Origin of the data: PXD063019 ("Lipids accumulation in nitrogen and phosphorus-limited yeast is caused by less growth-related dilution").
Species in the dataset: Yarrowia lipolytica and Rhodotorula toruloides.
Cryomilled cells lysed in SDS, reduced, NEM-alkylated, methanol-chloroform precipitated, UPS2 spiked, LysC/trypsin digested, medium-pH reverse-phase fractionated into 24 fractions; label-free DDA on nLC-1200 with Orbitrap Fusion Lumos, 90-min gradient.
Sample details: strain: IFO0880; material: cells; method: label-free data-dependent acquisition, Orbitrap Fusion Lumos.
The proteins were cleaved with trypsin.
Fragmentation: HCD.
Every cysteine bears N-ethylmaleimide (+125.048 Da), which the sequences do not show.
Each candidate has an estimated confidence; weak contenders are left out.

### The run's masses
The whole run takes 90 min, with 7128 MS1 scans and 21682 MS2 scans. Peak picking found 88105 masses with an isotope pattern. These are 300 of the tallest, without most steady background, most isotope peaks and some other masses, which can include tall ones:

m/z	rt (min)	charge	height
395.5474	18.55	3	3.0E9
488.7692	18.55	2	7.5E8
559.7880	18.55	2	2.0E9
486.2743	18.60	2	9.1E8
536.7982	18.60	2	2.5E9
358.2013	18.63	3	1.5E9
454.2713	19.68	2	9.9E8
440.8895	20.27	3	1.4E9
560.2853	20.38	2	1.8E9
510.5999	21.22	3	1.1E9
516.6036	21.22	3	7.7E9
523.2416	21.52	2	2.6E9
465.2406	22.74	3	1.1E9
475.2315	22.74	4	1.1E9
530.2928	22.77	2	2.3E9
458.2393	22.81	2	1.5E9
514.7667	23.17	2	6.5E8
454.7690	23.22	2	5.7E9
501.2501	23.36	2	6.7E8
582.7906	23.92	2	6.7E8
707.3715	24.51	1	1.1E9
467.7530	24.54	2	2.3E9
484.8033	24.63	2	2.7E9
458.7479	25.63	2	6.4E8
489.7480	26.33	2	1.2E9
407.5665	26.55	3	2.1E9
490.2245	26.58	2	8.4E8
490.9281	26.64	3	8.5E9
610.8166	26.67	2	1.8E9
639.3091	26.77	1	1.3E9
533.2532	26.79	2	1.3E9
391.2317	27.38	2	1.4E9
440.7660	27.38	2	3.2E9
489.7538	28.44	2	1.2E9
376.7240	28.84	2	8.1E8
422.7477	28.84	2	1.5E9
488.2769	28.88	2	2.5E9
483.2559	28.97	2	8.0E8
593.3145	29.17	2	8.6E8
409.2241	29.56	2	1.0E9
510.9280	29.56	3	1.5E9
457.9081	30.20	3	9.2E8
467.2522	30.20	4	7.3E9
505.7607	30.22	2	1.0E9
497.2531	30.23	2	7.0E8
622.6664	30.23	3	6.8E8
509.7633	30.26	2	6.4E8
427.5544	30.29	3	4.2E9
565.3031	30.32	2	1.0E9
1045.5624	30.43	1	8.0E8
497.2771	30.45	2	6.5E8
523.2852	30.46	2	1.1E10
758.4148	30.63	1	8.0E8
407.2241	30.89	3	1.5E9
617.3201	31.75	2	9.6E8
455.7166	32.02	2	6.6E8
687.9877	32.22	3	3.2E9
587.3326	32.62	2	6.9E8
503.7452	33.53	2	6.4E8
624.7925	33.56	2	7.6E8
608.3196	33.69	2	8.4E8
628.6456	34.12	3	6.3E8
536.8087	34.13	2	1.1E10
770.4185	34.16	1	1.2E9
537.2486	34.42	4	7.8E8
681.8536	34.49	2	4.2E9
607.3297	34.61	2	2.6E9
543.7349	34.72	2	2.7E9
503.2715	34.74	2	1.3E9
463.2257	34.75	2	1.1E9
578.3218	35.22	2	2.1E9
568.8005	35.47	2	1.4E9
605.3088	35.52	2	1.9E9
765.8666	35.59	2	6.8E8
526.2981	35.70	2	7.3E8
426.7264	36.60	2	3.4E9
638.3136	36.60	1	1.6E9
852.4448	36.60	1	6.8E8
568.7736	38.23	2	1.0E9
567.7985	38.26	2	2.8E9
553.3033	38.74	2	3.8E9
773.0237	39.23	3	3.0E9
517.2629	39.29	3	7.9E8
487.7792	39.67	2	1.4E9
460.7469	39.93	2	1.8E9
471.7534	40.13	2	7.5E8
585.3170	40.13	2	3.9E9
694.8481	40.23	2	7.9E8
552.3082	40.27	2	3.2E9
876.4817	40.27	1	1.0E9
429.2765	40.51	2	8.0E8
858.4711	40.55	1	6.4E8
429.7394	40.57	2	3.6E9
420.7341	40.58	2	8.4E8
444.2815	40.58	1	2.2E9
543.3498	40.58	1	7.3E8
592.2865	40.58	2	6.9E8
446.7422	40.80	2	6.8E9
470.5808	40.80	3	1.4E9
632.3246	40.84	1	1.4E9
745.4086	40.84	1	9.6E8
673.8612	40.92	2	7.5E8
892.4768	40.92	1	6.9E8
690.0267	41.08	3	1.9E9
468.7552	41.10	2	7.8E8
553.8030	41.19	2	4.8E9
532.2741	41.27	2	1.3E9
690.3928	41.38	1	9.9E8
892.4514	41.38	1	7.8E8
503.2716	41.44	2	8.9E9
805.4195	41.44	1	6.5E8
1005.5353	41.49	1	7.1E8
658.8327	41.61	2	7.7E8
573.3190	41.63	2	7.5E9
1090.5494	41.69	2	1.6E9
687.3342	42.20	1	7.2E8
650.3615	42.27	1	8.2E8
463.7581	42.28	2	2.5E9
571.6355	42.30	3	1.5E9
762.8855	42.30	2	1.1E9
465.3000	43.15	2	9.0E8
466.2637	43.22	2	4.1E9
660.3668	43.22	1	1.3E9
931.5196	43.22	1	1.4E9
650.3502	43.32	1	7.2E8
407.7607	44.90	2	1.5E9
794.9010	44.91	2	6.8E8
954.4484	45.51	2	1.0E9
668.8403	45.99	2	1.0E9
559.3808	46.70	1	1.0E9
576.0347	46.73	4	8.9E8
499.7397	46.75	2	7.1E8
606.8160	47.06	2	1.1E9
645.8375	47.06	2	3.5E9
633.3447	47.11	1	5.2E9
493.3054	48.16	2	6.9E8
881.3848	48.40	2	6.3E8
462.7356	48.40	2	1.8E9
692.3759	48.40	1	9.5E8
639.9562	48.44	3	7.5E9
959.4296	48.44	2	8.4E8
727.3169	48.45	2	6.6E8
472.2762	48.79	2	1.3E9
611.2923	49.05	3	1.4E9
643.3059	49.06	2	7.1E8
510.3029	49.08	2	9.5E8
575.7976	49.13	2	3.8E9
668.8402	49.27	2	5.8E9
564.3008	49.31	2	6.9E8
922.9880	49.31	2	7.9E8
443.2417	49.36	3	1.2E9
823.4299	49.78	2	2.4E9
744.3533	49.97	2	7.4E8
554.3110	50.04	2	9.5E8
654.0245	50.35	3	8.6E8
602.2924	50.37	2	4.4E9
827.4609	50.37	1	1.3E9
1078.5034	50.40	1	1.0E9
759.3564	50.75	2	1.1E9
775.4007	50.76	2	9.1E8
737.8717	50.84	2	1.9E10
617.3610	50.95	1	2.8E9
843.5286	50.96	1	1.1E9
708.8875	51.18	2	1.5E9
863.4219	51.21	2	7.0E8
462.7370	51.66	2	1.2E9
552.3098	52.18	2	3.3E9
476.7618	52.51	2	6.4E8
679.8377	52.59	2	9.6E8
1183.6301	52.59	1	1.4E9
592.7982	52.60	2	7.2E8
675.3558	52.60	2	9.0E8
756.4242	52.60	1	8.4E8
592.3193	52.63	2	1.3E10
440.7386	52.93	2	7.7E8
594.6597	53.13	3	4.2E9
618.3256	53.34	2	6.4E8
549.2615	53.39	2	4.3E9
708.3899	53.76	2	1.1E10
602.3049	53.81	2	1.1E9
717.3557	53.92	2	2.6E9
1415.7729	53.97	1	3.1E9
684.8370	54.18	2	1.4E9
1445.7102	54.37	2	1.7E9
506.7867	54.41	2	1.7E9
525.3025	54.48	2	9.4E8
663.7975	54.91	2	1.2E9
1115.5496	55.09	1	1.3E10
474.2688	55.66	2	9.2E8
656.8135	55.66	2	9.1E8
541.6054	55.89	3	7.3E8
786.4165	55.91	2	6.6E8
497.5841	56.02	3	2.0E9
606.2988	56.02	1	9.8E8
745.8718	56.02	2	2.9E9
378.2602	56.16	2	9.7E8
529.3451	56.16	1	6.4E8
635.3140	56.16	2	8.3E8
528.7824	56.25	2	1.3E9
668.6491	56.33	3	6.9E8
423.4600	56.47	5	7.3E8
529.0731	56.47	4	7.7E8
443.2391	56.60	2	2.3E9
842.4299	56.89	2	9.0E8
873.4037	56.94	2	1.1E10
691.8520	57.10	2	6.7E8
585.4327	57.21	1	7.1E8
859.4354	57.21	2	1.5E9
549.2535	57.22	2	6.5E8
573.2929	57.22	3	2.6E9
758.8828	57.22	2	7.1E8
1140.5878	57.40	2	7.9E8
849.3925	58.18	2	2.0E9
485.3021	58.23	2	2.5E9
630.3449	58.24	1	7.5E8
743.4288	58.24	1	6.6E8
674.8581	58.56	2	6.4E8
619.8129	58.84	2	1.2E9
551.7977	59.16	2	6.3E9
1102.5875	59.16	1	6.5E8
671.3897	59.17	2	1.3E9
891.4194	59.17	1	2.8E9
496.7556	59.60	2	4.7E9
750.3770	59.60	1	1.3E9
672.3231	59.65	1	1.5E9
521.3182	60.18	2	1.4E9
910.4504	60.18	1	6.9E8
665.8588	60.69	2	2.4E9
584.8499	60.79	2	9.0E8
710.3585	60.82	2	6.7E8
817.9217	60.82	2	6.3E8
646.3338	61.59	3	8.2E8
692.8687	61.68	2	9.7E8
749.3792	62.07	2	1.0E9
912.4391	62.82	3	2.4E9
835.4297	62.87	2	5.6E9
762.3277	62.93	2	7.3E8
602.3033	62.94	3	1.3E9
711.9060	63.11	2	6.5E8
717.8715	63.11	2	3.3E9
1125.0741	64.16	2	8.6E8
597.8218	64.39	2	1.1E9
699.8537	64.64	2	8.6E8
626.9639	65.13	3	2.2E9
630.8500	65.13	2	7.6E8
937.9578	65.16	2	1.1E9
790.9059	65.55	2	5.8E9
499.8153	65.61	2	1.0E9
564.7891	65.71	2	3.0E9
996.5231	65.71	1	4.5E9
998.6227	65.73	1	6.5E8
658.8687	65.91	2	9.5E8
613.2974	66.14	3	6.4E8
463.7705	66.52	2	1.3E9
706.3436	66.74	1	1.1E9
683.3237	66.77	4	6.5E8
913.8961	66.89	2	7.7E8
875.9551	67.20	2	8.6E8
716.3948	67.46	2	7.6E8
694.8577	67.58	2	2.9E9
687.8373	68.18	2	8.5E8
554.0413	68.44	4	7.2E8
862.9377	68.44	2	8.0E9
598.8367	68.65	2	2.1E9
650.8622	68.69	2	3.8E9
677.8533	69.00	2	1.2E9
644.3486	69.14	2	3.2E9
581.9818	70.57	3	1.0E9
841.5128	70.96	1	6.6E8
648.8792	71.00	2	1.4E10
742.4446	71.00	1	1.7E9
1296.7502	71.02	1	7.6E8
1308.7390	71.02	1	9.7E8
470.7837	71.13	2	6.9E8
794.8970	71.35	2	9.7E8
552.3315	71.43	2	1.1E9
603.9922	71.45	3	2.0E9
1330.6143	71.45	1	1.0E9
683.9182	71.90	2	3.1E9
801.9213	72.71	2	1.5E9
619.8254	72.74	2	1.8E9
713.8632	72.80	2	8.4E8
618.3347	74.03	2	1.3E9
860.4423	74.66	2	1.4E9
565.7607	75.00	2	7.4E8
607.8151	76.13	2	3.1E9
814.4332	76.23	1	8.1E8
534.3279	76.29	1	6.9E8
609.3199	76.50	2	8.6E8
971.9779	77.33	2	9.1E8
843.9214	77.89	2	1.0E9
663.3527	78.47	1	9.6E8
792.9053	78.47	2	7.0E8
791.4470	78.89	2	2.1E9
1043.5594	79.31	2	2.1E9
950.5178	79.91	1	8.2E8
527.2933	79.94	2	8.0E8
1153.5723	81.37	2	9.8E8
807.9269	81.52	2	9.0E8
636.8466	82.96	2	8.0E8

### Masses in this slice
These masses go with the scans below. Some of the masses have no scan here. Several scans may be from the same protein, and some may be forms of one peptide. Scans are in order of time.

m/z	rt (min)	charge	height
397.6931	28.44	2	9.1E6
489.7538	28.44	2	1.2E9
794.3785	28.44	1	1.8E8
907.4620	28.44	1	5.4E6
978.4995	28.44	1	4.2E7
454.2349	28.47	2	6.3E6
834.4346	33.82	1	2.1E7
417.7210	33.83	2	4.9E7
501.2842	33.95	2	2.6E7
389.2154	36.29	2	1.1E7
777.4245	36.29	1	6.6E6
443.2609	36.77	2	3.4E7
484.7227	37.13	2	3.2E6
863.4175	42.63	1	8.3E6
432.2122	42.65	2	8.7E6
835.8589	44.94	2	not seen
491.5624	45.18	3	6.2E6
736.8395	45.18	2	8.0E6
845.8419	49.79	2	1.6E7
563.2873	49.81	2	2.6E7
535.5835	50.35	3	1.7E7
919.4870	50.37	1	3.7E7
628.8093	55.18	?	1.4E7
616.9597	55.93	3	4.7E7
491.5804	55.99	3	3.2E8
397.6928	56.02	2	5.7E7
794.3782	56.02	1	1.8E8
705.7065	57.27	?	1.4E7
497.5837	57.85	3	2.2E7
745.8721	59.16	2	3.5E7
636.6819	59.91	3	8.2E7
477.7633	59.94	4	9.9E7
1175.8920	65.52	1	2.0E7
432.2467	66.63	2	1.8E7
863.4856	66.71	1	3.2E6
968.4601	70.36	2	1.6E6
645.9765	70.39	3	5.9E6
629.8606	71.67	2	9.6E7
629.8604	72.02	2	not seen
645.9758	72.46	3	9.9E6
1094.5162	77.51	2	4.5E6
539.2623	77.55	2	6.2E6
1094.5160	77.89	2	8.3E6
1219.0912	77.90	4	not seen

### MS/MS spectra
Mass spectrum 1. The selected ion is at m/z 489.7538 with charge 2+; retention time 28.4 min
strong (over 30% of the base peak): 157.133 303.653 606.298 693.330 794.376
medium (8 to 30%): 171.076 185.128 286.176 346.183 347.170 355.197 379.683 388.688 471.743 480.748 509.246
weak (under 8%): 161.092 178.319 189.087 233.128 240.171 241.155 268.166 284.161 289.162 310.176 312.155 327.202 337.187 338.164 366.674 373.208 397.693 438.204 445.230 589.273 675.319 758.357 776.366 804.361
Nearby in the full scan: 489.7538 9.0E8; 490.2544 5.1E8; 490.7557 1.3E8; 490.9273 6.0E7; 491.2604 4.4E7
Identified fragments:
- 289.162: y3 +GGR
- 346.183: y4 +G
- 509.246: y5 +Y
- 606.298: y6 +P
- 303.653: y6^2
- 693.330: y7 +S
- 347.170: y7^2
- 794.376: y8 +T
- 397.693: y8^2
- 185.128: b2 +AL
- 286.176: b3 +T
- 373.208: b4 +S
- 589.273: y6-NH3
- 675.319: y7-H2O
- 338.164: y7-H2O^2
- 776.366: y8-H2O
- 388.688: y8-H2O^2
- 445.230: y9-H2O^2
- 268.166: b3-H2O
- 355.197: b4-H2O
- 157.133: a2
- 480.748: parent-H2O^2
- 161.092: int. TS-CO
- 171.076: int. TS-H2O
- 189.087: int. TS
ID: ALTSPYGGGR
Conf.: almost certain, 99%
Source protein: 40S ribosomal protein S9 (AAT19DRAFT_10737, A0A2S9ZZM3)

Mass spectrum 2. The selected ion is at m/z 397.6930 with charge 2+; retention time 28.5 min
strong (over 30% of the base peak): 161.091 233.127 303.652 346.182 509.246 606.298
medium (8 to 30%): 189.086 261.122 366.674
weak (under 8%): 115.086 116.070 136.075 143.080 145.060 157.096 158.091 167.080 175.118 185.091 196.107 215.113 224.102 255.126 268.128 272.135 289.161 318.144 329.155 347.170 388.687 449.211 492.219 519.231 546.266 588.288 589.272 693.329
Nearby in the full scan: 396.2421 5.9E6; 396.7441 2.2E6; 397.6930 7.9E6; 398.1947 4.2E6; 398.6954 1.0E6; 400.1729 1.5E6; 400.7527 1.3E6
Against scan 1, the neutral mass is about 184.12 Da lighter. The two peak together, so the shorter may have broken off the longer in the ion source. Shared peaks include scan 1's y3, y4, y5, y6, y6^2, y7 and y7^2. Moved by the same mass: that scan's b4 to 189.086 (b2 here).
Identified fragments:
- 175.118: y1 +R
- 289.161: y3 +GG
- 346.182: y4 +G
- 509.246: y5 +Y
- 255.126: y5^2
- 606.298: y6 +P
- 303.652: y6^2
- 693.329: y7 +S
- 347.170: y7^2
- 189.086: b2 +TS
- 158.091: y1-NH3
- 215.113: y2-NH3
- 272.135: y3-NH3
- 329.155: y4-NH3
- 492.219: y5-NH3
- 589.272: y6-NH3
- 268.128: b3-H2O
- 161.091: a2
- 388.687: parent-H2O^2
- 157.096: int. SP-CO
- 167.080: int. SP-H2O
- 185.091: int. SP
- 233.127: int. PY-CO
- 261.122: int. PY
- 318.144: int. PYG
- 136.075: imm Y
ID: TSPYGGGR
Conf.: almost certain, 99%
Source protein: 40S ribosomal protein S9 (AAT19DRAFT_10737, A0A2S9ZZM3)

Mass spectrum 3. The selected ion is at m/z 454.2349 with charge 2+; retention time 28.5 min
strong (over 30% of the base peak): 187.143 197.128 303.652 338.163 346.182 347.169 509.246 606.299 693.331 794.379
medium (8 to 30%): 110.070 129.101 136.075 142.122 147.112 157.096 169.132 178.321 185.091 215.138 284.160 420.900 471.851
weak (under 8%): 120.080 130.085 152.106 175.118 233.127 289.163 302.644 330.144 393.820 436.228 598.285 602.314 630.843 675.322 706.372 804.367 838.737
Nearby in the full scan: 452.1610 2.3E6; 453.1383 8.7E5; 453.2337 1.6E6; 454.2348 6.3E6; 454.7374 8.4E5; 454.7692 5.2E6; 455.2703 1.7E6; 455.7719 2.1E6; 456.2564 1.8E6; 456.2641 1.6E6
Compared with scan 1, this peptide measures about 71.04 Da lighter. The two peak together, so the shorter may have broken off the longer in the ion source. Shared peaks include scan 1's y3, y4, y5, y6, y6^2, y7, y7^2 and y8. Shifted by that mass: that scan's b3 to 215.138 (b2 here).
Identified fragments:
- 175.118: y1 +R
- 289.163: y3 +GG
- 346.182: y4 +G
- 509.246: y5 +Y
- 606.299: y6 +P
- 303.652: y6^2
- 693.331: y7 +S
- 347.169: y7^2
- 794.379: y8 +T
- 215.138: b2 +LT
- 675.322: y7-H2O
- 338.163: y7-H2O^2
- 197.128: b2-H2O
- 284.160: b3-H2O
- 187.143: a2
- 157.096: int. SP-CO
- 185.091: int. SP
- 136.075: imm Y
ID: LTSPYGGGR
Conf.: almost certain, 99%
Source protein: 40S ribosomal protein S9 (AAT19DRAFT_10737, A0A2S9ZZM3)

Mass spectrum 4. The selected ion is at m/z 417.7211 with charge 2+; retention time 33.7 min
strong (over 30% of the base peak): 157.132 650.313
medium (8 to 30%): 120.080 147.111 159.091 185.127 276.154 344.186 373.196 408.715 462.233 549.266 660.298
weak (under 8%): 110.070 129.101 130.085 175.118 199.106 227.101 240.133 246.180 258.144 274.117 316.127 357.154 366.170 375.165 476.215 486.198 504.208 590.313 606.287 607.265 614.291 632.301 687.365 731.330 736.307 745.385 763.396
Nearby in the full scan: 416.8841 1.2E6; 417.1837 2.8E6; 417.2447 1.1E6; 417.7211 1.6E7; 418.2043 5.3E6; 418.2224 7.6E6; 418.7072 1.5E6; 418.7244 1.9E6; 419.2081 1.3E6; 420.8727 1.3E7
Identified fragments:
- 147.111: y1 +K
- 276.154: y2 +E
- 462.233: y3 +W
- 549.266: y4 +S
- 650.313: y5 +T
- 763.396: y6 +L
- 185.127: b2 +AL
- 129.101: y1-H2O
- 130.085: y1-NH3
- 258.144: y2-H2O
- 632.301: y5-H2O
- 745.385: y6-H2O
- 373.196: y6-H2O^2
- 157.132: a2
- 408.715: parent-H2O^2
- 274.117: int. SW
- 316.127: int. WE
- 357.154: int. TSW-H2O
- 375.165: int. TSW
- 504.208: int. TSWE
- 159.091: imm W
ID: ALTSWEK
Conf.: almost certain, 99%
Source protein: 5-oxoprolinase (FGENESH: predicted gene_7.209, A0A0K3CGA1)

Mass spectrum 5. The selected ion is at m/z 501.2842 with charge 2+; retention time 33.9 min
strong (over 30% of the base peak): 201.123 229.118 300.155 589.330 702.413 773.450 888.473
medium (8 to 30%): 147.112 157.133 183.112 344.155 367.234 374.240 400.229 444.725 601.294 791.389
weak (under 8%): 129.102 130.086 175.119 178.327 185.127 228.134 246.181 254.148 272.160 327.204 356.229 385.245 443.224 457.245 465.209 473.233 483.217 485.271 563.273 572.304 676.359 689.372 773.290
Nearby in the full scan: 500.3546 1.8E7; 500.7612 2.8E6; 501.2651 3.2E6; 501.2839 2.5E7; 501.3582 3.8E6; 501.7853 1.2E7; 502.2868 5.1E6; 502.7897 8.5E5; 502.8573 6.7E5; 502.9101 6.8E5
Identified fragments:
- 147.112: y1 +K
- 246.181: y2 +V
- 374.240: y3 +Q
- 589.330: y5 +SQ
- 702.413: y6 +L
- 773.450: y7 +A
- 888.473: y8 +D
- 229.118: b2 +LD
- 300.155: b3 +A
- 129.102: y1-H2O
- 130.086: y1-NH3
- 356.229: y3-H2O
- 485.271: y4-NH3
- 572.304: y5-NH3
- 201.123: a2
- 272.160: a3
- 157.133: int. AL-CO
- 185.127: int. AL
- 228.134: int. QV
- 344.155: int. SQQ
- 443.224: int. SQQV
ID: LDALSQQVK
Conf.: almost certain, 99%
Source protein: 5-oxoprolinase (FGENESH: predicted gene_7.209, A0A0K3CGA1)

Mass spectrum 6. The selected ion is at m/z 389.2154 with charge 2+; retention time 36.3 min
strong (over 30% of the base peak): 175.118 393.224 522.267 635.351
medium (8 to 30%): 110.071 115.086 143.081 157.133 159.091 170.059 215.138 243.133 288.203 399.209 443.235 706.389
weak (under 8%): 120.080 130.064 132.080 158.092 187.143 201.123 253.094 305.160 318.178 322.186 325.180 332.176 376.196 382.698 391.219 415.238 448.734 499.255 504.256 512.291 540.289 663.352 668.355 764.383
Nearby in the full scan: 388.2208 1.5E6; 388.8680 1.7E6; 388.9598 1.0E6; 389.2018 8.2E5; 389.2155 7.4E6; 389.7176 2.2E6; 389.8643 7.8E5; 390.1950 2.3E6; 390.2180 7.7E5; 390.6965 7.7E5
Identified fragments:
- 175.118: y1 +R
- 322.186: y2 +F
- 393.224: y3 +A
- 522.267: y4 +E
- 635.351: y5 +I
- 318.178: y5^2
- 706.389: y6 +A
- 143.081: b2 +AA
- 158.092: y1-NH3
- 305.160: y2-NH3
- 376.196: y3-NH3
- 504.256: y4-H2O
- 115.086: a2
- 215.138: int. IE-CO
- 243.133: int. IE
- 120.080: imm F
ID: AAIEAFR
Conf.: almost certain, 98%
Source protein: Uncharacterized protein (AAT19DRAFT_13918, A0A2T0AAA3)

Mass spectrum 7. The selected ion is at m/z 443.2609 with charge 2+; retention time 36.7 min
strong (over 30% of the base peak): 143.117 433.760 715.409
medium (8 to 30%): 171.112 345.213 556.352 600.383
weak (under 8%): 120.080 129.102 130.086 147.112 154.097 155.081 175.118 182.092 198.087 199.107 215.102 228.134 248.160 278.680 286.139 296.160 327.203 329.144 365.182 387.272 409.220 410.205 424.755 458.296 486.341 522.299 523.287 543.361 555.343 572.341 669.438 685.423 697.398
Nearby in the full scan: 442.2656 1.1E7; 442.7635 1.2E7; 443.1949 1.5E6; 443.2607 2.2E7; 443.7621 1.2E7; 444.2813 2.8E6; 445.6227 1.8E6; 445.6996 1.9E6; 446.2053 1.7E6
Identified fragments:
- 175.118: y1 +R
- 387.272: y3 +LV
- 486.341: y4 +V
- 543.361: y5 +G
- 600.383: y6 +G
- 715.409: y7 +D
- 171.112: b2 +AV
- 286.139: b3 +D
- 697.398: y7-H2O
- 143.117: a2
- 215.102: int. VD
- 327.203: int. GGVL
- 329.144: int. VDGG
ID: AVDGGVLVR
Conf.: almost certain, 99%
Source protein: 3,4-dihydroxy-2-butanone 4-phosphate synthase (FGENESH: predicted gene_9.352, A0A0K3CL10)

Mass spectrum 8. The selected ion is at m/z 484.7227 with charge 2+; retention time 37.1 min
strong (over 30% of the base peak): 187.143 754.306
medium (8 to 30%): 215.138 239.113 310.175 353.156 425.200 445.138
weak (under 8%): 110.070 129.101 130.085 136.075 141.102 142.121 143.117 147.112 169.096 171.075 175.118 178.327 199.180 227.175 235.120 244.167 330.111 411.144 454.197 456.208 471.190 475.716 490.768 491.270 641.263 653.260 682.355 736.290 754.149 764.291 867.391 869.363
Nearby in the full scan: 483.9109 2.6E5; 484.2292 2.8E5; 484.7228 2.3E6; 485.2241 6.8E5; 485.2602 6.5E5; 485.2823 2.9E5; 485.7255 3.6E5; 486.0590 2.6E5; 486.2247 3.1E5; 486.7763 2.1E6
Identified fragments:
- 147.112: y1 +K
- 310.175: y2 +Y
- 425.200: y3 +D
- 653.260: y4 +C
- 754.306: y5 +T
- 867.391: y6 +I
- 215.138: b2 +TI
- 129.101: y1-H2O
- 130.085: y1-NH3
- 736.290: y5-H2O
- 641.263: b5-H2O
- 187.143: a2
- 475.716: parent-H2O^2
- 330.111: int. TC
- 445.138: int. TCD
- 136.075: imm Y
ID: TITCDYK
Conf.: almost certain, 99%
Source protein: 3,4-dihydroxy-2-butanone 4-phosphate synthase (FGENESH: predicted gene_9.352, A0A0K3CL10)

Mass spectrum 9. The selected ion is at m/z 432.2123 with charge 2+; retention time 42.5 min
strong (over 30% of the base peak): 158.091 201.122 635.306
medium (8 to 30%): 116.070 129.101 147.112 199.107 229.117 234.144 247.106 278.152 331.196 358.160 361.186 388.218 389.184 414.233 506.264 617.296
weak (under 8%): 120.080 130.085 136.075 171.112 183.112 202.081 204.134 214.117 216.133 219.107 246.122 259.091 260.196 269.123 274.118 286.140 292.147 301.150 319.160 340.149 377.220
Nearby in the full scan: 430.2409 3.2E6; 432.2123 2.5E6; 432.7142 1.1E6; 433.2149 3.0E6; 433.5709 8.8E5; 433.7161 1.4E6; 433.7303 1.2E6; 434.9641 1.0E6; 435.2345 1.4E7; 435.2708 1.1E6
Identified fragments:
- 147.112: y1 +K
- 278.152: y2 +M
- 377.220: y3 +V
- 506.264: y4 +E
- 635.306: y5 +E
- 229.117: b2 +DL
- 358.160: b3 +E
- 129.101: y1-H2O
- 130.085: y1-NH3
- 617.296: y5-H2O
- 340.149: b3-H2O
- 201.122: a2
- 259.091: int. EE
ID: DLEEVMK
Conf.: almost certain, 99%
Source protein: Phosphatidate cytidylyltransferase, mitochondrial (FGENESH: predicted gene_15.221, A0A0K3CN70)

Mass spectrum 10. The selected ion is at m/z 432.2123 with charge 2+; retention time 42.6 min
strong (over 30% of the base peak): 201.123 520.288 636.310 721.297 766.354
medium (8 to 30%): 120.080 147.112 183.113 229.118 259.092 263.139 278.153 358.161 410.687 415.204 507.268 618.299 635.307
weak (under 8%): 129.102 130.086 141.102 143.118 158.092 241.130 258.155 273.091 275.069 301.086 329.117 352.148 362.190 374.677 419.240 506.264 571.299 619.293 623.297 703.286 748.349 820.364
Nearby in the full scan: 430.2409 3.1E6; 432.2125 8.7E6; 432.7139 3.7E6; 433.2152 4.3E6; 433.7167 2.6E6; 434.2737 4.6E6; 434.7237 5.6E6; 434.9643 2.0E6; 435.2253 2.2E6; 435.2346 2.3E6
The same precursor as scan 9 and at about the same time. The peaks in common include scan 9's b2, b3, y1, y2, y4 and y5.
Identified fragments:
- 147.112: y1 +K
- 278.153: y2 +M
- 506.264: y4 +EV
- 635.307: y5 +E
- 229.118: b2 +DL
- 358.161: b3 +E
- 129.102: y1-H2O
- 130.086: y1-NH3
- 201.123: a2
ID: DLEEVMK
Conf.: highly likely, 90%
Source protein: Phosphatidate cytidylyltransferase, mitochondrial (FGENESH: predicted gene_15.221, A0A0K3CN70)

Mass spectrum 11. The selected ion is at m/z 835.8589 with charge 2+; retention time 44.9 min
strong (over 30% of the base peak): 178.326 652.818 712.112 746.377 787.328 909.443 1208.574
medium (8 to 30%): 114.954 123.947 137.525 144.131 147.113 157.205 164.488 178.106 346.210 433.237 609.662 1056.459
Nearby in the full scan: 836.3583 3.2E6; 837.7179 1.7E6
Identified fragments: no ion series assigned
ID: no reliable match

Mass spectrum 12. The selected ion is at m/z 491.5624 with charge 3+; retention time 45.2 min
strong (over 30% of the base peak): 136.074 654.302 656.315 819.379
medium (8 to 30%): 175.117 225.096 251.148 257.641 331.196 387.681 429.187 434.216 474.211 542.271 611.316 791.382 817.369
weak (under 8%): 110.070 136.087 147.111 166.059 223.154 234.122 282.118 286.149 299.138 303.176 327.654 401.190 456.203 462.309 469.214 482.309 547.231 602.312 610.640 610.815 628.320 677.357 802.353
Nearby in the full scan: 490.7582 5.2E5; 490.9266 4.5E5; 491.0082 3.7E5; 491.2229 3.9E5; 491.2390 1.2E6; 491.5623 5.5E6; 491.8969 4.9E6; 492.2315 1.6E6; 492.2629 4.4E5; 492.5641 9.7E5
Identified fragments:
- 175.117: y1 +R
- 303.176: y2 +Q
- 434.216: y3 +M
- 654.302: y5 +YG
- 327.654: y5^2
- 817.369: y6 +Y
- 225.096: b2 +SH
- 282.118: b3 +G
- 429.187: b4 +F
- 542.271: b5 +I
- 656.315: b6 +N
- 819.379: b7 +Y
- 286.149: y2-NH3
- 474.211: y4-NH3
- 802.353: b7-NH3
- 401.190: b7-H2O^2
- 628.320: a6
- 791.382: a7
- 110.070: imm H
- 136.074: imm Y
ID: SHGFINYYGMQR
Conf.: almost certain, 99%
Source protein: BY PROTMAP: gi|472587037|gb|EMS24536.1| pseudouridine synthase [Rhodosporidium toruloides NP11] (FGENESH: predicted gene_2.358, A0A0K3C8Y5)

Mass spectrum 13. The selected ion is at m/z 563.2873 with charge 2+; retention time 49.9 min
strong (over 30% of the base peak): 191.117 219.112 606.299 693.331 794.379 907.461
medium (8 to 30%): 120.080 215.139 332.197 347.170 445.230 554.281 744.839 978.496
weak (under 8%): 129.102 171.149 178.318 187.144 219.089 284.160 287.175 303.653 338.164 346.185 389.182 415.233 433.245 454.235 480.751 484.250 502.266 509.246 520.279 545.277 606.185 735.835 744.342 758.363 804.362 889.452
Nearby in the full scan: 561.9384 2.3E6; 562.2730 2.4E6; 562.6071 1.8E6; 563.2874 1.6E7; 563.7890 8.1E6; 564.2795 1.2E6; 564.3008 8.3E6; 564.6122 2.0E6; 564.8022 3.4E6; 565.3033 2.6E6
Against scan 1, this peptide measures about 147.07 Da heavier. Shared peaks include that scan's y4, y5, y6, y6^2, y7, y7^2 and y8. Shifted by that mass: that scan's b2 to 332.197 (b3 here), b3 to 433.245 (b4 here), b4 to 520.279 (b5 here).
Identified fragments:
- 346.185: y4
- 509.246: y5 +Y
- 606.299: y6 +P
- 303.653: y6^2
- 693.331: y7 +S
- 347.170: y7^2
- 794.379: y8 +T
- 907.461: y9 +L
- 454.235: y9^2
- 978.496: y10 +A
- 219.112: b2 +FA
- 332.197: b3 +L
- 433.245: b4 +T
- 520.279: b5 +S
- 338.164: y7-H2O^2
- 389.182: y8-NH3^2
- 889.452: y9-H2O
- 445.230: y9-H2O^2
- 480.751: y10-H2O^2
- 415.233: b4-H2O
- 502.266: b5-H2O
- 191.117: a2
- 554.281: parent-H2O^2
- 187.144: int. LT-CO
- 215.139: int. LT
- 120.080: imm F
ID: FALTSPYGGGR
Conf.: almost certain, 99%
Source protein: 40S ribosomal protein S9 (AAT19DRAFT_10737, A0A2S9ZZM3)

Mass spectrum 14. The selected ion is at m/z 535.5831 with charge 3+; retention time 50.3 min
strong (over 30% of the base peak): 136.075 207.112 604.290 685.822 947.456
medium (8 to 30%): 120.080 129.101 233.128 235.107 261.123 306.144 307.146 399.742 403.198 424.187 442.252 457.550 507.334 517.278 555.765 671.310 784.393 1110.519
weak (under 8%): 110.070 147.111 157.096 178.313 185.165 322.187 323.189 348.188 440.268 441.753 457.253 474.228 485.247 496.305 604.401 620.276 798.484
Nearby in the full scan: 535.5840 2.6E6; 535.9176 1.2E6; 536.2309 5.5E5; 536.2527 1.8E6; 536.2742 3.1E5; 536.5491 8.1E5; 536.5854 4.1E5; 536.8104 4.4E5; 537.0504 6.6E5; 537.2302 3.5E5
Identified fragments:
- 147.111: y1 +K
- 348.188: y3 +SN
- 485.247: y4 +H
- 671.310: y6 +GE
- 784.393: y7 +L
- 947.456: y8 +Y
- 474.228: y8^2
- 1110.519: y9 +Y
- 555.765: y9^2
- 604.290: y10^2 +P
- 403.198: y10^3
- 685.822: y11^2 +Y
- 457.550: y11^3
- 235.107: b2 +SF
- 129.101: y1-H2O
- 620.276: b10-H2O^2
- 207.112: a2
- 233.128: int. YP-CO
- 261.123: int. YP
- 424.187: int. YPY
- 110.070: imm H
- 120.080: imm F
- 136.075: imm Y
ID: SFYPYYLGEHSNK
Conf.: almost certain, 99%
Source protein: RHTO0S24e00892g1_1 (RHTO0S_24e00892g, A0A061BQ67)

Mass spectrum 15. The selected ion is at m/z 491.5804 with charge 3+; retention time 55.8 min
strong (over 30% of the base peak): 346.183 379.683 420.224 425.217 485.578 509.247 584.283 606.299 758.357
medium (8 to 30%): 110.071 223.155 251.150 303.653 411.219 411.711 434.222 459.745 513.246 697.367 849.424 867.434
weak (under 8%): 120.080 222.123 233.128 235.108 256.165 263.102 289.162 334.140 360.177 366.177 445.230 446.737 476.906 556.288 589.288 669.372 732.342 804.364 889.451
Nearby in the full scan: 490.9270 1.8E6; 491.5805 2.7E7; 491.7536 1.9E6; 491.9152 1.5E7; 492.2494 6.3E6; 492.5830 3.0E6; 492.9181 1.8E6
Compared with scan 13, this peptide measures about 347.16 Da heavier. The peaks in common include scan 13's y4, y5, y6 and y6^2. Shifted by that mass: scan 13's b5 to 867.434 (b8 here).
Identified fragments:
- 289.162: y3 +GGR
- 346.183: y4 +G
- 509.247: y5 +Y
- 606.299: y6 +P
- 303.653: y6^2
- 889.451: y9 +LT[Dehydrated]S
- 445.230: y9^2
- 251.150: b2 +HI
- 366.177: b3 +D
- 513.246: b4 +F
- 584.283: b5 +A
- 697.367: b6 +L
- 867.434: b8 +T[Dehydrated]S
- 434.222: b8^2
- 758.357: y8-H2O
- 379.683: y8-H2O^2
- 849.424: b8-H2O
- 425.217: b8-H2O^2
- 223.155: a2
- 556.288: a5
- 669.372: a6
- 485.578: parent-H2O^3
- 235.108: int. DF-CO
- 263.102: int. DF
- 334.140: int. DFA
- 110.071: imm H
- 120.080: imm F
ID: HIDFALT[Dehydrated]SPYGGGR
Conf.: about even, 55%
Could also be: HIDFALTS[Dehydrated]PYGGGR (less likely, 35%)
Source protein: 40S ribosomal protein S9 (AAT19DRAFT_10737, A0A2S9ZZM3)

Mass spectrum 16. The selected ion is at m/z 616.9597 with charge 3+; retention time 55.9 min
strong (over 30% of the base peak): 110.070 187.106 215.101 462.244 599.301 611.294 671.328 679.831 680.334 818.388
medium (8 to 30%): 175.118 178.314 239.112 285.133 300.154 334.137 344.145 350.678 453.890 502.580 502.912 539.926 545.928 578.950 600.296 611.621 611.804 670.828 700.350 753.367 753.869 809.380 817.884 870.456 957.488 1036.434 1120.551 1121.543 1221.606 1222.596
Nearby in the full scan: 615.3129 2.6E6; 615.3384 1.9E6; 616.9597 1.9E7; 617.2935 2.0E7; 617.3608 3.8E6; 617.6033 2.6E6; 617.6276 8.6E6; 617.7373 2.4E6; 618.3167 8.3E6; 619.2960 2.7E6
Identified fragments:
- 175.118: y1 +R
- 462.244: y3 +WT
- 599.301: y4 +H
- 300.154: y4^2
- 700.350: y5 +T
- 350.678: y5^2
- 870.456: y7 +GL
- 957.488: y8 +S
- 1120.551: y9 +Y
- 1221.606: y10 +T
- 611.294: y10^2
- 679.831: y11^2 +H
- 753.367: y12^2 +F
- 502.580: y12^3
- 817.884: y13^2 +E
- 215.101: b2 +DV
- 344.145: b3 +E
- 1036.434: b9
- 670.828: y11-H2O^2
- 809.380: y13-NH3^2
- 187.106: a2
- 239.112: int. HT
- 285.133: int. FH
- 110.070: imm H
- 502.912: y12^3 iso1
- 680.334: y11^2 iso1
- 753.869: y12^2 iso1
ID: DVEFHTYSGLTHWTR
Conf.: almost certain, 99%
Source protein: Acyl-protein thioesterase 1 (FGENESH: predicted gene_3.666, A0A0K3C9E5)

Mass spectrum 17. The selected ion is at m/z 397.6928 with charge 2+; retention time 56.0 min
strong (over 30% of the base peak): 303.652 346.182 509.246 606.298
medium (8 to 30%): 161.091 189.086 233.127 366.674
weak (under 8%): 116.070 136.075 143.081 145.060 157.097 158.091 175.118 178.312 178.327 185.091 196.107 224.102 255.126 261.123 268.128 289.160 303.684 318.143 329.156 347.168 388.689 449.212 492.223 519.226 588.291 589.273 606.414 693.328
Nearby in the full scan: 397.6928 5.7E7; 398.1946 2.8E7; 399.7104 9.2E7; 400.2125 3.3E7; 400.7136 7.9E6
Same precursor as scan 2, but 28 min later. Shared peaks include scan 2's y3, y4, y5, y5^2, y6, y6^2, y7 and y7^2.
Identified fragments:
- 175.118: y1 +R
- 289.160: y3 +GG
- 346.182: y4 +G
- 509.246: y5 +Y
- 255.126: y5^2
- 606.298: y6 +P
- 303.652: y6^2
- 693.328: y7 +S
- 347.168: y7^2
- 189.086: b2 +TS
- 158.091: y1-NH3
- 329.156: y4-NH3
- 492.223: y5-NH3
- 589.273: y6-NH3
- 268.128: b3-H2O
- 161.091: a2
- 388.689: parent-H2O^2
- 157.097: int. SP-CO
- 185.091: int. SP
- 233.127: int. PY-CO
- 261.123: int. PY
- 318.143: int. PYG
- 136.075: imm Y
ID: TSPYGGGR
Conf.: almost certain, 99%
Source protein: 40S ribosomal protein S9 (AAT19DRAFT_10737, A0A2S9ZZM3)

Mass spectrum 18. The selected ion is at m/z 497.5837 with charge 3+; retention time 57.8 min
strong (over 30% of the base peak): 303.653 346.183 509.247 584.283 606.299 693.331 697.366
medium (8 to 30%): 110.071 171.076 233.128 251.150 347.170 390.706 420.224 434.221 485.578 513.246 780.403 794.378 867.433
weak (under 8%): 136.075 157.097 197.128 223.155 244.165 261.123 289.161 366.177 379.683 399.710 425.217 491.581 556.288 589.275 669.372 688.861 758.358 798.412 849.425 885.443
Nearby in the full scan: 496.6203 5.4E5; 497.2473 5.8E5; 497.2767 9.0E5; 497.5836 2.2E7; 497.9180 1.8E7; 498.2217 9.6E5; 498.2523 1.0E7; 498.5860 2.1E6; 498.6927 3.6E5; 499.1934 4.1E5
Against scan 13, the neutral mass is about 365.17 Da heavier. The peaks in common include scan 13's y4, y5, y6, y6^2, y7, y7^2 and y8. Shifted by that mass: that scan's b2 to 584.283 (b5 here), b3 to 697.366 (b6 here), b4 to 798.412 (b7 here), b5 to 885.443 (b8 here).
Identified fragments:
- 289.161: y3 +GGR
- 346.183: y4 +G
- 509.247: y5 +Y
- 606.299: y6 +P
- 303.653: y6^2
- 693.331: y7 +S
- 347.170: y7^2
- 794.378: y8 +T
- 251.150: b2 +HI
- 366.177: b3 +D
- 513.246: b4 +F
- 584.283: b5 +A
- 697.366: b6 +L
- 798.412: b7 +T
- 399.710: b7^2
- 885.443: b8 +S
- 589.275: y6-NH3
- 780.403: b7-H2O
- 390.706: b7-H2O^2
- 867.433: b8-H2O
- 434.221: b8-H2O^2
- 223.155: a2
- 556.288: a5
- 669.372: a6
- 491.581: parent-H2O^3
- 233.128: int. PY-CO
- 261.123: int. PY
- 110.071: imm H
- 136.075: imm Y
ID: HIDFALTSPYGGGR
Conf.: almost certain, 99%
Source protein: 40S ribosomal protein S9 (AAT19DRAFT_10737, A0A2S9ZZM3)

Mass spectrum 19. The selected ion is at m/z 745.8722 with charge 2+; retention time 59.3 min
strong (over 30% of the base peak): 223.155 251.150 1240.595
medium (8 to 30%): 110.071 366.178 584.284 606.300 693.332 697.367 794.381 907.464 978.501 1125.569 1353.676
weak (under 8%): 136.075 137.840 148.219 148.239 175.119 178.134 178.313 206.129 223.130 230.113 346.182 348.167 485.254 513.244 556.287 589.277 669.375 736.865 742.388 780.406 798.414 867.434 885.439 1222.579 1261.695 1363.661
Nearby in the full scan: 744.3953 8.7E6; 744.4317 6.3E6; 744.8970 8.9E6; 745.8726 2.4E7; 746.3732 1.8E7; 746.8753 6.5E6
The same neutral mass as scan 18, in a different charge state. Shared peaks include scan 18's b5, b6, b7, b8, y4, y6, y7 and y8.
Identified fragments:
- 175.119: y1 +R
- 346.182: y4 +GGG
- 606.300: y6 +PY
- 693.332: y7 +S
- 794.381: y8 +T
- 907.464: y9 +L
- 978.501: y10 +A
- 1125.569: y11 +F
- 1240.595: y12 +D
- 1353.676: y13 +I
- 251.150: b2 +HI
- 366.178: b3 +D
- 513.244: b4 +F
- 584.284: b5 +A
- 697.367: b6 +L
- 798.414: b7 +T
- 885.439: b8 +S
- 589.277: y6-NH3
- 1222.579: y12-H2O
- 348.167: b3-H2O
- 780.406: b7-H2O
- 867.434: b8-H2O
- 223.155: a2
- 485.254: a4
- 556.287: a5
- 669.375: a6
- 736.865: parent-H2O^2
- 110.071: imm H
- 136.075: imm Y
ID: HIDFALTSPYGGGR
Conf.: almost certain, 99%
Source protein: 40S ribosomal protein S9 (AAT19DRAFT_10737, A0A2S9ZZM3)

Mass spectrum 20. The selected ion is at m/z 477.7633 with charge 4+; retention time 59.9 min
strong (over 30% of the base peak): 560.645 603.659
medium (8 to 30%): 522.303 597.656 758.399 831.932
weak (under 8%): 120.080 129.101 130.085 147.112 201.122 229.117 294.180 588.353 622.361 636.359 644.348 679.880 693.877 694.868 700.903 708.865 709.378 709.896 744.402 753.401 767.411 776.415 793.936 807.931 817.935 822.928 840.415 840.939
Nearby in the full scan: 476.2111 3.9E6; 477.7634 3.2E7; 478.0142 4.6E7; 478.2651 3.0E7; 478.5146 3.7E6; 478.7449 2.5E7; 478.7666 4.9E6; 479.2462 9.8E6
Identified fragments:
- 147.112: y1 +K
- 294.180: y2 +F
- 622.361: y5 +TQV
- 588.353: y9^2
- 522.303: y12^3 +FLE
- 560.645: y13^3 +D
- 603.659: y14^3 +E
- 229.117: b2 +VE
- 758.399: b12^2
- 807.931: b13^2 +V
- 129.101: y1-H2O
- 130.085: y1-NH3
- 700.903: y11-NH3^2
- 201.122: a2
- 120.080: imm F
ID: VEDFLERRLQTQVFK
Conf.: almost certain, 99%
Source protein: 40S ribosomal protein S9 (AAT19DRAFT_10737, A0A2S9ZZM3)

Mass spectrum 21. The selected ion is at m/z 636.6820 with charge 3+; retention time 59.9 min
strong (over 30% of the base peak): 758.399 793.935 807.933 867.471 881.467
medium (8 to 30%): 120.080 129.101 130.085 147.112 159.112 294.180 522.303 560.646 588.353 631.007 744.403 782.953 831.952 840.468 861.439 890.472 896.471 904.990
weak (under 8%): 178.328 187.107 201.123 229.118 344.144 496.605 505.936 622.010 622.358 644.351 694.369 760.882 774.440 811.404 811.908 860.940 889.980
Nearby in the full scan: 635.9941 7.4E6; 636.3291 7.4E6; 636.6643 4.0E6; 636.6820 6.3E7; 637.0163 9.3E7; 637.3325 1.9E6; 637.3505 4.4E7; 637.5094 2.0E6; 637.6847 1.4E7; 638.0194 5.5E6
Same neutral mass as scan 20, at another charge and at about the same time. The peaks in common include that scan's b12^2, b13^2, y1, y2, y5, y9^2, y12^3 and y13^3.
Identified fragments:
- 147.112: y1 +K
- 294.180: y2 +F
- 622.358: y5 +TQV
- 588.353: y9^2
- 782.953: y12^2 +FLE
- 522.303: y12^3
- 840.468: y13^2 +D
- 560.646: y13^3
- 904.990: y14^2 +E
- 229.118: b2 +VE
- 344.144: b3 +D
- 694.369: b11^2
- 758.399: b12^2 +Q
- 807.933: b13^2 +V
- 881.467: b14^2 +F
- 129.101: y1-H2O
- 130.085: y1-NH3
- 774.440: y12-NH3^2
- 831.952: y13-NH3^2
- 896.471: y14-NH3^2
- 201.123: a2
- 631.007: parent-NH3^3
- 120.080: imm F
ID: VEDFLERRLQTQVFK
Conf.: almost certain, 99%
Source protein: 40S ribosomal protein S9 (AAT19DRAFT_10737, A0A2S9ZZM3)

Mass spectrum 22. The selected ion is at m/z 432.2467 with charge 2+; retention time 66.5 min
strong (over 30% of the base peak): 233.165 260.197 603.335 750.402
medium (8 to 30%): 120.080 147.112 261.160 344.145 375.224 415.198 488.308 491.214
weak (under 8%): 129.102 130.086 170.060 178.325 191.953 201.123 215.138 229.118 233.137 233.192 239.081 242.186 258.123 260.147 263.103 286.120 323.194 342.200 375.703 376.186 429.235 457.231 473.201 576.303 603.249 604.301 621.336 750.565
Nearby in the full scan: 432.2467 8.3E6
Identified fragments:
- 147.112: y1 +K
- 260.197: y2 +I
- 375.224: y3 +D
- 488.308: y4 +L
- 603.335: y5 +D
- 750.402: y6 +F
- 375.703: y6^2
- 261.160: b2 +IF
- 376.186: b3 +D
- 604.301: b5 +LD
- 129.102: y1-H2O
- 130.086: y1-NH3
- 242.186: y2-H2O
- 233.165: a2
- 576.303: a5
- 201.123: int. DL-CO
- 229.118: int. DL
- 263.103: int. FD
- 342.200: int. LDI
- 344.145: int. DLD
- 457.231: int. DLDI
- 491.214: int. FDLD
- 120.080: imm F
ID: IFDLDIK
Conf.: highly likely, 95%
Source protein: 5-oxoprolinase (FGENESH: predicted gene_7.209, A0A0K3CGA1)

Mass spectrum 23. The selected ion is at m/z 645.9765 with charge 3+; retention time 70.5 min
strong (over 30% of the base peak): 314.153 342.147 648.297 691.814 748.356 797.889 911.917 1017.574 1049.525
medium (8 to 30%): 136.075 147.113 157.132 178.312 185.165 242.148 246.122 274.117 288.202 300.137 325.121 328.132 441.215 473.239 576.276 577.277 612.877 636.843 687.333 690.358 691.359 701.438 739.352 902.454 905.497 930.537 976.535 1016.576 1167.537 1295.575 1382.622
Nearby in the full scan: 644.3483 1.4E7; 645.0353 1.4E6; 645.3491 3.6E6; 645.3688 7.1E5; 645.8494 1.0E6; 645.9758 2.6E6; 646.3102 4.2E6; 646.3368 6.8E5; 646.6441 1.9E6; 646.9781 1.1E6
Identified fragments:
- 147.113: y1 +K
- 473.239: y3 +YY
- 687.333: y5 +VD
- 1167.537: y9
- 648.297: y11^2 +GA
- 1382.622: y12 +S
- 691.814: y12^2
- 748.356: y13^2 +L
- 797.889: y14^2 +V
- 911.917: y15^2 +C
- 342.147: b2 +IC
- 441.215: b3 +V
- 739.352: y13-H2O^2
- 314.153: a2
- 300.137: int. CV-CO
- 328.132: int. CV
- 136.075: imm Y
ID: ICVLSGADDHLVDYYK
Conf.: almost certain, 99%
Source protein: Alpha/Beta hydrolase fold (FGENESH: predicted gene_15.207, A0A0K3CRF1)

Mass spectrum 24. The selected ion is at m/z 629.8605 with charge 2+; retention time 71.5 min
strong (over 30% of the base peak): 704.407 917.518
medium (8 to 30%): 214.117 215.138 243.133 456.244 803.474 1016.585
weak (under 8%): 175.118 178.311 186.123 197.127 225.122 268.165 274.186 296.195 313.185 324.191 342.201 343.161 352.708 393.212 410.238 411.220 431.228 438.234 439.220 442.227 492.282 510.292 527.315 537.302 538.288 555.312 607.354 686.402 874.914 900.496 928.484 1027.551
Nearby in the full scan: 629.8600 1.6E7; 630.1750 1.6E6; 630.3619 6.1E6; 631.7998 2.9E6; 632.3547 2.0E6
Identified fragments:
- 175.118: y1 +R
- 274.186: y2 +V
- 607.354: y5 +SFV
- 704.407: y6 +P
- 352.708: y6^2
- 803.474: y7 +V
- 917.518: y8 +N
- 1016.585: y9 +V
- 243.133: b2 +Q[Deamidated]I
- 342.201: b3 +V
- 456.244: b4 +N
- 555.312: b5 +V
- 686.402: y6-H2O
- 900.496: y8-NH3
- 225.122: b2-H2O
- 324.191: b3-H2O
- 438.234: b4-H2O
- 439.220: b4-NH3
- 537.302: b5-H2O
- 538.288: b5-NH3
- 215.138: a2
- 527.315: a5
- 186.123: int. VN-CO
- 197.127: int. VP
- 214.117: int. VN
- 313.185: int. VNV
- 410.238: int. VNVP
- 431.228: int. VPSF
ID: Q[Deamidated]IVNVPSFVVR
Conf.: almost certain, 98%
Source protein: 40S ribosomal protein S9 (AAT19DRAFT_10737, A0A2S9ZZM3)

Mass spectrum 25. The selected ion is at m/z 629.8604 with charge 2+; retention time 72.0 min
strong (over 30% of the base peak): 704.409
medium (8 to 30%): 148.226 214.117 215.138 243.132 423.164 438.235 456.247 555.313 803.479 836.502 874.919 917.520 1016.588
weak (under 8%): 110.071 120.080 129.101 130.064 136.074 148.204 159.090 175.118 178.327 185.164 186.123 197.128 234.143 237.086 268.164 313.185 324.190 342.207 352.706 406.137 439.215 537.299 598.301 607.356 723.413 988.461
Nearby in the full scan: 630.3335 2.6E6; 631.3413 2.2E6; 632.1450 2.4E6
Same precursor as scan 24 and at about the same time. Recurring here: scan 24's b5, y1, y5, y6, y6^2, y7, y8 and y9.
Identified fragments:
- 175.118: y1 +R
- 607.356: y5
- 704.409: y6 +P
- 352.706: y6^2
- 803.479: y7 +V
- 917.520: y8 +N
- 1016.588: y9 +V
- 243.132: b2 +Q[Deamidated]I
- 342.207: b3 +V
- 456.247: b4 +N
- 555.313: b5 +V
- 324.190: b3-H2O
- 438.235: b4-H2O
- 439.215: b4-NH3
- 537.299: b5-H2O
- 215.138: a2
- 186.123: int. VN-CO
- 197.128: int. VP
- 214.117: int. VN
- 313.185: int. VNV
- 120.080: imm F
ID: Q[Deamidated]IVNVPSFVVR
Conf.: almost certain, 98%
Source protein: 40S ribosomal protein S9 (AAT19DRAFT_10737, A0A2S9ZZM3)

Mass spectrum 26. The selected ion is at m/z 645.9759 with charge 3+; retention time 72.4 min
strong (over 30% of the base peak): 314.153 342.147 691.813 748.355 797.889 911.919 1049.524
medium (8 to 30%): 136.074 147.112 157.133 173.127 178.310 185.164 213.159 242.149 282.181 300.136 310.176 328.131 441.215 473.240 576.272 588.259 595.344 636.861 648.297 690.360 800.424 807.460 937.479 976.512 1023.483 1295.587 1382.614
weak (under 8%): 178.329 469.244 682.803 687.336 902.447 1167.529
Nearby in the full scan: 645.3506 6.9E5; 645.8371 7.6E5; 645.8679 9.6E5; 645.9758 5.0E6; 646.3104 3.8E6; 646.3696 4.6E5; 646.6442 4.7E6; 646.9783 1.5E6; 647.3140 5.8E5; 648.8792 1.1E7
Same precursor as scan 23, but 2 min later. The peaks in common include that scan's y5, y9, y11^2, y12, y12^2, y13^2, y14^2 and y15^2.
Identified fragments:
- 147.112: y1 +K
- 310.176: y2 +Y
- 473.240: y3 +Y
- 588.259: y4 +D
- 687.336: y5 +V
- 800.424: y6 +L
- 937.479: y7 +H
- 469.244: y7^2
- 1167.529: y9 +DD
- 1295.587: y11 +GA
- 648.297: y11^2
- 1382.614: y12 +S
- 691.813: y12^2
- 748.355: y13^2 +L
- 797.889: y14^2 +V
- 911.919: y15^2 +C
- 342.147: b2 +IC
- 441.215: b3 +V
- 682.803: y12-H2O^2
- 314.153: a2
- 185.164: int. VL-CO
- 213.159: int. VL
- 300.136: int. CV-CO
- 328.131: int. CV
- 136.074: imm Y
ID: ICVLSGADDHLVDYYK
Conf.: almost certain, 99%
Source protein: Alpha/Beta hydrolase fold (FGENESH: predicted gene_15.207, A0A0K3CRF1)

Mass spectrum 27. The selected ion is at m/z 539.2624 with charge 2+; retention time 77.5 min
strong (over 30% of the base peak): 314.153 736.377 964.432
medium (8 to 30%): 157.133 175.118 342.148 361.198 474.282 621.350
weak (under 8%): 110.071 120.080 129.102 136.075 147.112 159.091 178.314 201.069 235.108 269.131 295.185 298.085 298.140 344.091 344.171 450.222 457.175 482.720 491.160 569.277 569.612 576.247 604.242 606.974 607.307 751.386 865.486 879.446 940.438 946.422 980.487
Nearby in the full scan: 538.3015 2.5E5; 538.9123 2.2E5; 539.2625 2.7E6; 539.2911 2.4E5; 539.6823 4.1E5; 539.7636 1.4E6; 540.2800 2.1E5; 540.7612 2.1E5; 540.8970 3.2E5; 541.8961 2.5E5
Identified fragments:
- 175.118: y1 +R
- 361.198: y2 +W
- 474.282: y3 +I
- 621.350: y4 +F
- 736.377: y5 +D
- 964.432: y6 +C
- 482.720: y6^2
- 342.148: b2 +IC
- 457.175: b3 +D
- 604.242: b4 +F
- 344.171: y2-NH3
- 946.422: y6-H2O
- 314.153: a2
- 576.247: a4
- 344.091: int. CD
- 491.160: int. CDF
- 120.080: imm F
- 159.091: imm W
ID: ICDFIWR
Conf.: almost certain, 99%
Source protein: Alpha/Beta hydrolase fold (FGENESH: predicted gene_15.207, A0A0K3CRF1)

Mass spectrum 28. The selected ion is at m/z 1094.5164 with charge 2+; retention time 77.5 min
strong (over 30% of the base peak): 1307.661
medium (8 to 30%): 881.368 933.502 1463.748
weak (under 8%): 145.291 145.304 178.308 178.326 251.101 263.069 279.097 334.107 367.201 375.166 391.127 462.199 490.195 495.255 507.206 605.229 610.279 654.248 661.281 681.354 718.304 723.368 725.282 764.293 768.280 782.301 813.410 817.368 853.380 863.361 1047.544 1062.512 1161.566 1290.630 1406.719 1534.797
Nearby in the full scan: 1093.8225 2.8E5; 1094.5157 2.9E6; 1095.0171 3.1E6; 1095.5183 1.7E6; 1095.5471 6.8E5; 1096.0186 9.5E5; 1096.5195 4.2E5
Identified fragments:
- 367.201: y3 +GYK
- 495.255: y4 +Q
- 610.279: y5 +D
- 723.368: y6 +L
- 933.502: y8 +PL
- 1047.544: y9 +N
- 1307.661: y11 +PY
- 1406.719: y12 +V
- 1463.748: y13 +G
- 1534.797: y14 +A
- 279.097: b2 +DY
- 507.206: b4 +ID
- 654.248: b5 +M[Oxidation]
- 725.282: b6 +A
- 782.301: b7 +G
- 881.368: b8 +V
- 1290.630: y11-NH3
- 661.281: b6-CH4SO
- 718.304: b7-CH4SO
- 764.293: b7-H2O
- 817.368: b8-CH4SO
- 863.361: b8-H2O
- 251.101: a2
- 853.380: a8
- 1062.512: parent-CH4SO^2
- 263.069: int. DM[Oxidation]
- 334.107: int. DM[Oxidation]A
- 375.166: int. PYN
- 391.127: int. DM[Oxidation]AG
ID: DYIDM[Oxidation]AGVPYNPLLDQGYK
Conf.: almost certain, 99%
Source protein: Putative Phosphoadenylyl-sulfate reductase Thioredoxin (FGENESH: predicted gene_17.186, A0A0K3CRW2)

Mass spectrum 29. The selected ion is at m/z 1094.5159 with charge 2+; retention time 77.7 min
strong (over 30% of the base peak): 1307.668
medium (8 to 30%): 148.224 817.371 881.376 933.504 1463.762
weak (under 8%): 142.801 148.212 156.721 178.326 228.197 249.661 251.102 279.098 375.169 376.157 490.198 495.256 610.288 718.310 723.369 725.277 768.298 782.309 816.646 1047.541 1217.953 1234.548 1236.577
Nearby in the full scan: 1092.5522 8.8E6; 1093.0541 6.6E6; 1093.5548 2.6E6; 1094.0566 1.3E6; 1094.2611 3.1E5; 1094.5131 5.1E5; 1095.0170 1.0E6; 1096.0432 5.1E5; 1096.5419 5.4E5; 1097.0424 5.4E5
Same precursor as scan 28 and at about the same time. The peaks in common include scan 28's b8, y4, y5, y6, y8, y9, y11 and y13.
Identified fragments:
- 495.256: y4
- 610.288: y5 +D
- 723.369: y6 +L
- 933.504: y8 +PL
- 1047.541: y9 +N
- 1307.668: y11 +PY
- 1463.762: y13 +GV
- 279.098: b2 +DY
- 725.277: b6
- 782.309: b7 +G
- 881.376: b8 +V
- 718.310: b7-CH4SO
- 817.371: b8-CH4SO
- 251.102: a2
- 375.169: int. PYN
- 376.157: int. IDM[Oxidation]
ID: DYIDM[Oxidation]AGVPYNPLLDQGYK
Conf.: almost certain, 99%
Source protein: Putative Phosphoadenylyl-sulfate reductase Thioredoxin (FGENESH: predicted gene_17.186, A0A0K3CRW2)

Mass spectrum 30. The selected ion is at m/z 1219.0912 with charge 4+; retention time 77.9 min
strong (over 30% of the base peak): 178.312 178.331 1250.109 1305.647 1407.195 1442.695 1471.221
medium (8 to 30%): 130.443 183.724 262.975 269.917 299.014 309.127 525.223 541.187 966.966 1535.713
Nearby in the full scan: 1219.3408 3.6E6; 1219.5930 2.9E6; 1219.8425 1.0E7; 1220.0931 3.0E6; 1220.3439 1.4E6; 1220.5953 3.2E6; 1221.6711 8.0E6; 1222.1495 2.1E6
Identified fragments: no ion series assigned
ID: none found

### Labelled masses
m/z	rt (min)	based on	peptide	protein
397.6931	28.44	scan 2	TSPYGGGR	40S ribosomal protein S9 (A0A2S9ZZM3)
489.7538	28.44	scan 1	ALTSPYGGGR	40S ribosomal protein S9 (A0A2S9ZZM3)
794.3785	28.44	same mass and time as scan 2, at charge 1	TSPYGGGR	40S ribosomal protein S9 (A0A2S9ZZM3)
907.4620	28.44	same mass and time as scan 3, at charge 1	LTSPYGGGR	40S ribosomal protein S9 (A0A2S9ZZM3)
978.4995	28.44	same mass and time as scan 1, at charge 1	ALTSPYGGGR	40S ribosomal protein S9 (A0A2S9ZZM3)
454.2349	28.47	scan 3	LTSPYGGGR	40S ribosomal protein S9 (A0A2S9ZZM3)
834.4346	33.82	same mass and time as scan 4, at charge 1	ALTSWEK	5-oxoprolinase (A0A0K3CGA1)
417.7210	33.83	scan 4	ALTSWEK	5-oxoprolinase (A0A0K3CGA1)
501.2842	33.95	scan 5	LDALSQQVK	5-oxoprolinase (A0A0K3CGA1)
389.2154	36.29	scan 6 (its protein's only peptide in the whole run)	AAIEAFR	Uncharacterized protein (A0A2T0AAA3) (rests on one peptide)
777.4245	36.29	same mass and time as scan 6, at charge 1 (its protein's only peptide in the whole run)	AAIEAFR	Uncharacterized protein (A0A2T0AAA3) (rests on one peptide)
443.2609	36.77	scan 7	AVDGGVLVR	3,4-dihydroxy-2-butanone 4-phosphate synthase (A0A0K3CL10)
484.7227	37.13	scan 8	TITCDYK	3,4-dihydroxy-2-butanone 4-phosphate synthase (A0A0K3CL10)
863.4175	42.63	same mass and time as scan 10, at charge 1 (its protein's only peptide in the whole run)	DLEEVMK	Phosphatidate cytidylyltransferase, mitochondrial (A0A0K3CN70) (rests on one peptide)
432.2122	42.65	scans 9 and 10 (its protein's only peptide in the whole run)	DLEEVMK	Phosphatidate cytidylyltransferase, mitochondrial (A0A0K3CN70) (rests on one peptide)
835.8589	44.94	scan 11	unlabelled	-
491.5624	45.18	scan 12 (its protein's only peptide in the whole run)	SHGFINYYGMQR	BY PROTMAP: gi|472587037|gb|EMS24536.1| pseudouridine synthase [Rhodosporidium toruloides NP11] (A0A0K3C8Y5) (rests on one peptide)
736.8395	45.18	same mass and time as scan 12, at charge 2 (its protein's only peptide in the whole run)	SHGFINYYGMQR	BY PROTMAP: gi|472587037|gb|EMS24536.1| pseudouridine synthase [Rhodosporidium toruloides NP11] (A0A0K3C8Y5) (rests on one peptide)
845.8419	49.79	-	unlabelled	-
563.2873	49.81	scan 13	FALTSPYGGGR	40S ribosomal protein S9 (A0A2S9ZZM3)
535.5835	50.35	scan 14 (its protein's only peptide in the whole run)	SFYPYYLGEHSNK	RHTO0S24e00892g1_1 (A0A061BQ67) (rests on one peptide)
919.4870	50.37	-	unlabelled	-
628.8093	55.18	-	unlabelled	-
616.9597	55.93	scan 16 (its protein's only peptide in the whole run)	DVEFHTYSGLTHWTR	Acyl-protein thioesterase 1 (A0A0K3C9E5) (rests on one peptide)
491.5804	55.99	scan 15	HIDFALT[Dehydrated]SPYGGGR (site uncertain)	40S ribosomal protein S9 (A0A2S9ZZM3)
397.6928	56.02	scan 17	TSPYGGGR	40S ribosomal protein S9 (A0A2S9ZZM3)
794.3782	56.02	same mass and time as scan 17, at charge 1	TSPYGGGR	40S ribosomal protein S9 (A0A2S9ZZM3)
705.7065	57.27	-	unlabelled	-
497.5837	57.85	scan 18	HIDFALTSPYGGGR	40S ribosomal protein S9 (A0A2S9ZZM3)
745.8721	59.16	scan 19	HIDFALTSPYGGGR	40S ribosomal protein S9 (A0A2S9ZZM3)
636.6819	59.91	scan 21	VEDFLERRLQTQVFK	40S ribosomal protein S9 (A0A2S9ZZM3)
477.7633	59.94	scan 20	VEDFLERRLQTQVFK	40S ribosomal protein S9 (A0A2S9ZZM3)
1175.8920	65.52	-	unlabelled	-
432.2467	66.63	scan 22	IFDLDIK	5-oxoprolinase (A0A0K3CGA1)
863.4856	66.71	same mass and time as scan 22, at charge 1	IFDLDIK	5-oxoprolinase (A0A0K3CGA1)
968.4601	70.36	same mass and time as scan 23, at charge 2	ICVLSGADDHLVDYYK	Alpha/Beta hydrolase fold (A0A0K3CRF1)
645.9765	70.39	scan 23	ICVLSGADDHLVDYYK	Alpha/Beta hydrolase fold (A0A0K3CRF1)
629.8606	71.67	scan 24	Q[Deamidated]IVNVPSFVVR	40S ribosomal protein S9 (A0A2S9ZZM3)
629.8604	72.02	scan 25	Q[Deamidated]IVNVPSFVVR	40S ribosomal protein S9 (A0A2S9ZZM3)
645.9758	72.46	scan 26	ICVLSGADDHLVDYYK	Alpha/Beta hydrolase fold (A0A0K3CRF1)
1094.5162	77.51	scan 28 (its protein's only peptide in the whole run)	DYIDM[Oxidation]AGVPYNPLLDQGYK	Putative Phosphoadenylyl-sulfate reductase Thioredoxin (A0A0K3CRW2) (rests on one peptide)
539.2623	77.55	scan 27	ICDFIWR	Alpha/Beta hydrolase fold (A0A0K3CRF1)
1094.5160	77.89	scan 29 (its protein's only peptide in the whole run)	DYIDM[Oxidation]AGVPYNPLLDQGYK	Putative Phosphoadenylyl-sulfate reductase Thioredoxin (A0A0K3CRW2) (rests on one peptide)
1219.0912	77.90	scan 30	unlabelled	-

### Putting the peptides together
- Scans 1, 2, 3, 13, 15, 17, 18, 19, 20, 21, 24 and 25: 7 peptides of 40S ribosomal protein S9 (AAT19DRAFT_10737, A0A2S9ZZM3). These scans cover residues 101-115, 139-149 and 155-168 of its 195 residues.
- Scans 4, 5 and 22: 3 peptides of 5-oxoprolinase (FGENESH: predicted gene_7.209, A0A0K3CGA1). These scans cover residues 126-132, 347-353 and 587-595 of its 766 residues.
- Scans 7 and 8: 2 peptides of 3,4-dihydroxy-2-butanone 4-phosphate synthase (FGENESH: predicted gene_9.352, A0A0K3CL10). These scans cover residues 138-144 and 184-192 of its 259 residues.
- Scans 23, 26 and 27: 2 peptides of Alpha/Beta hydrolase fold (FGENESH: predicted gene_15.207, A0A0K3CRF1). These scans cover residues 261-276 and 313-319 of its 329 residues.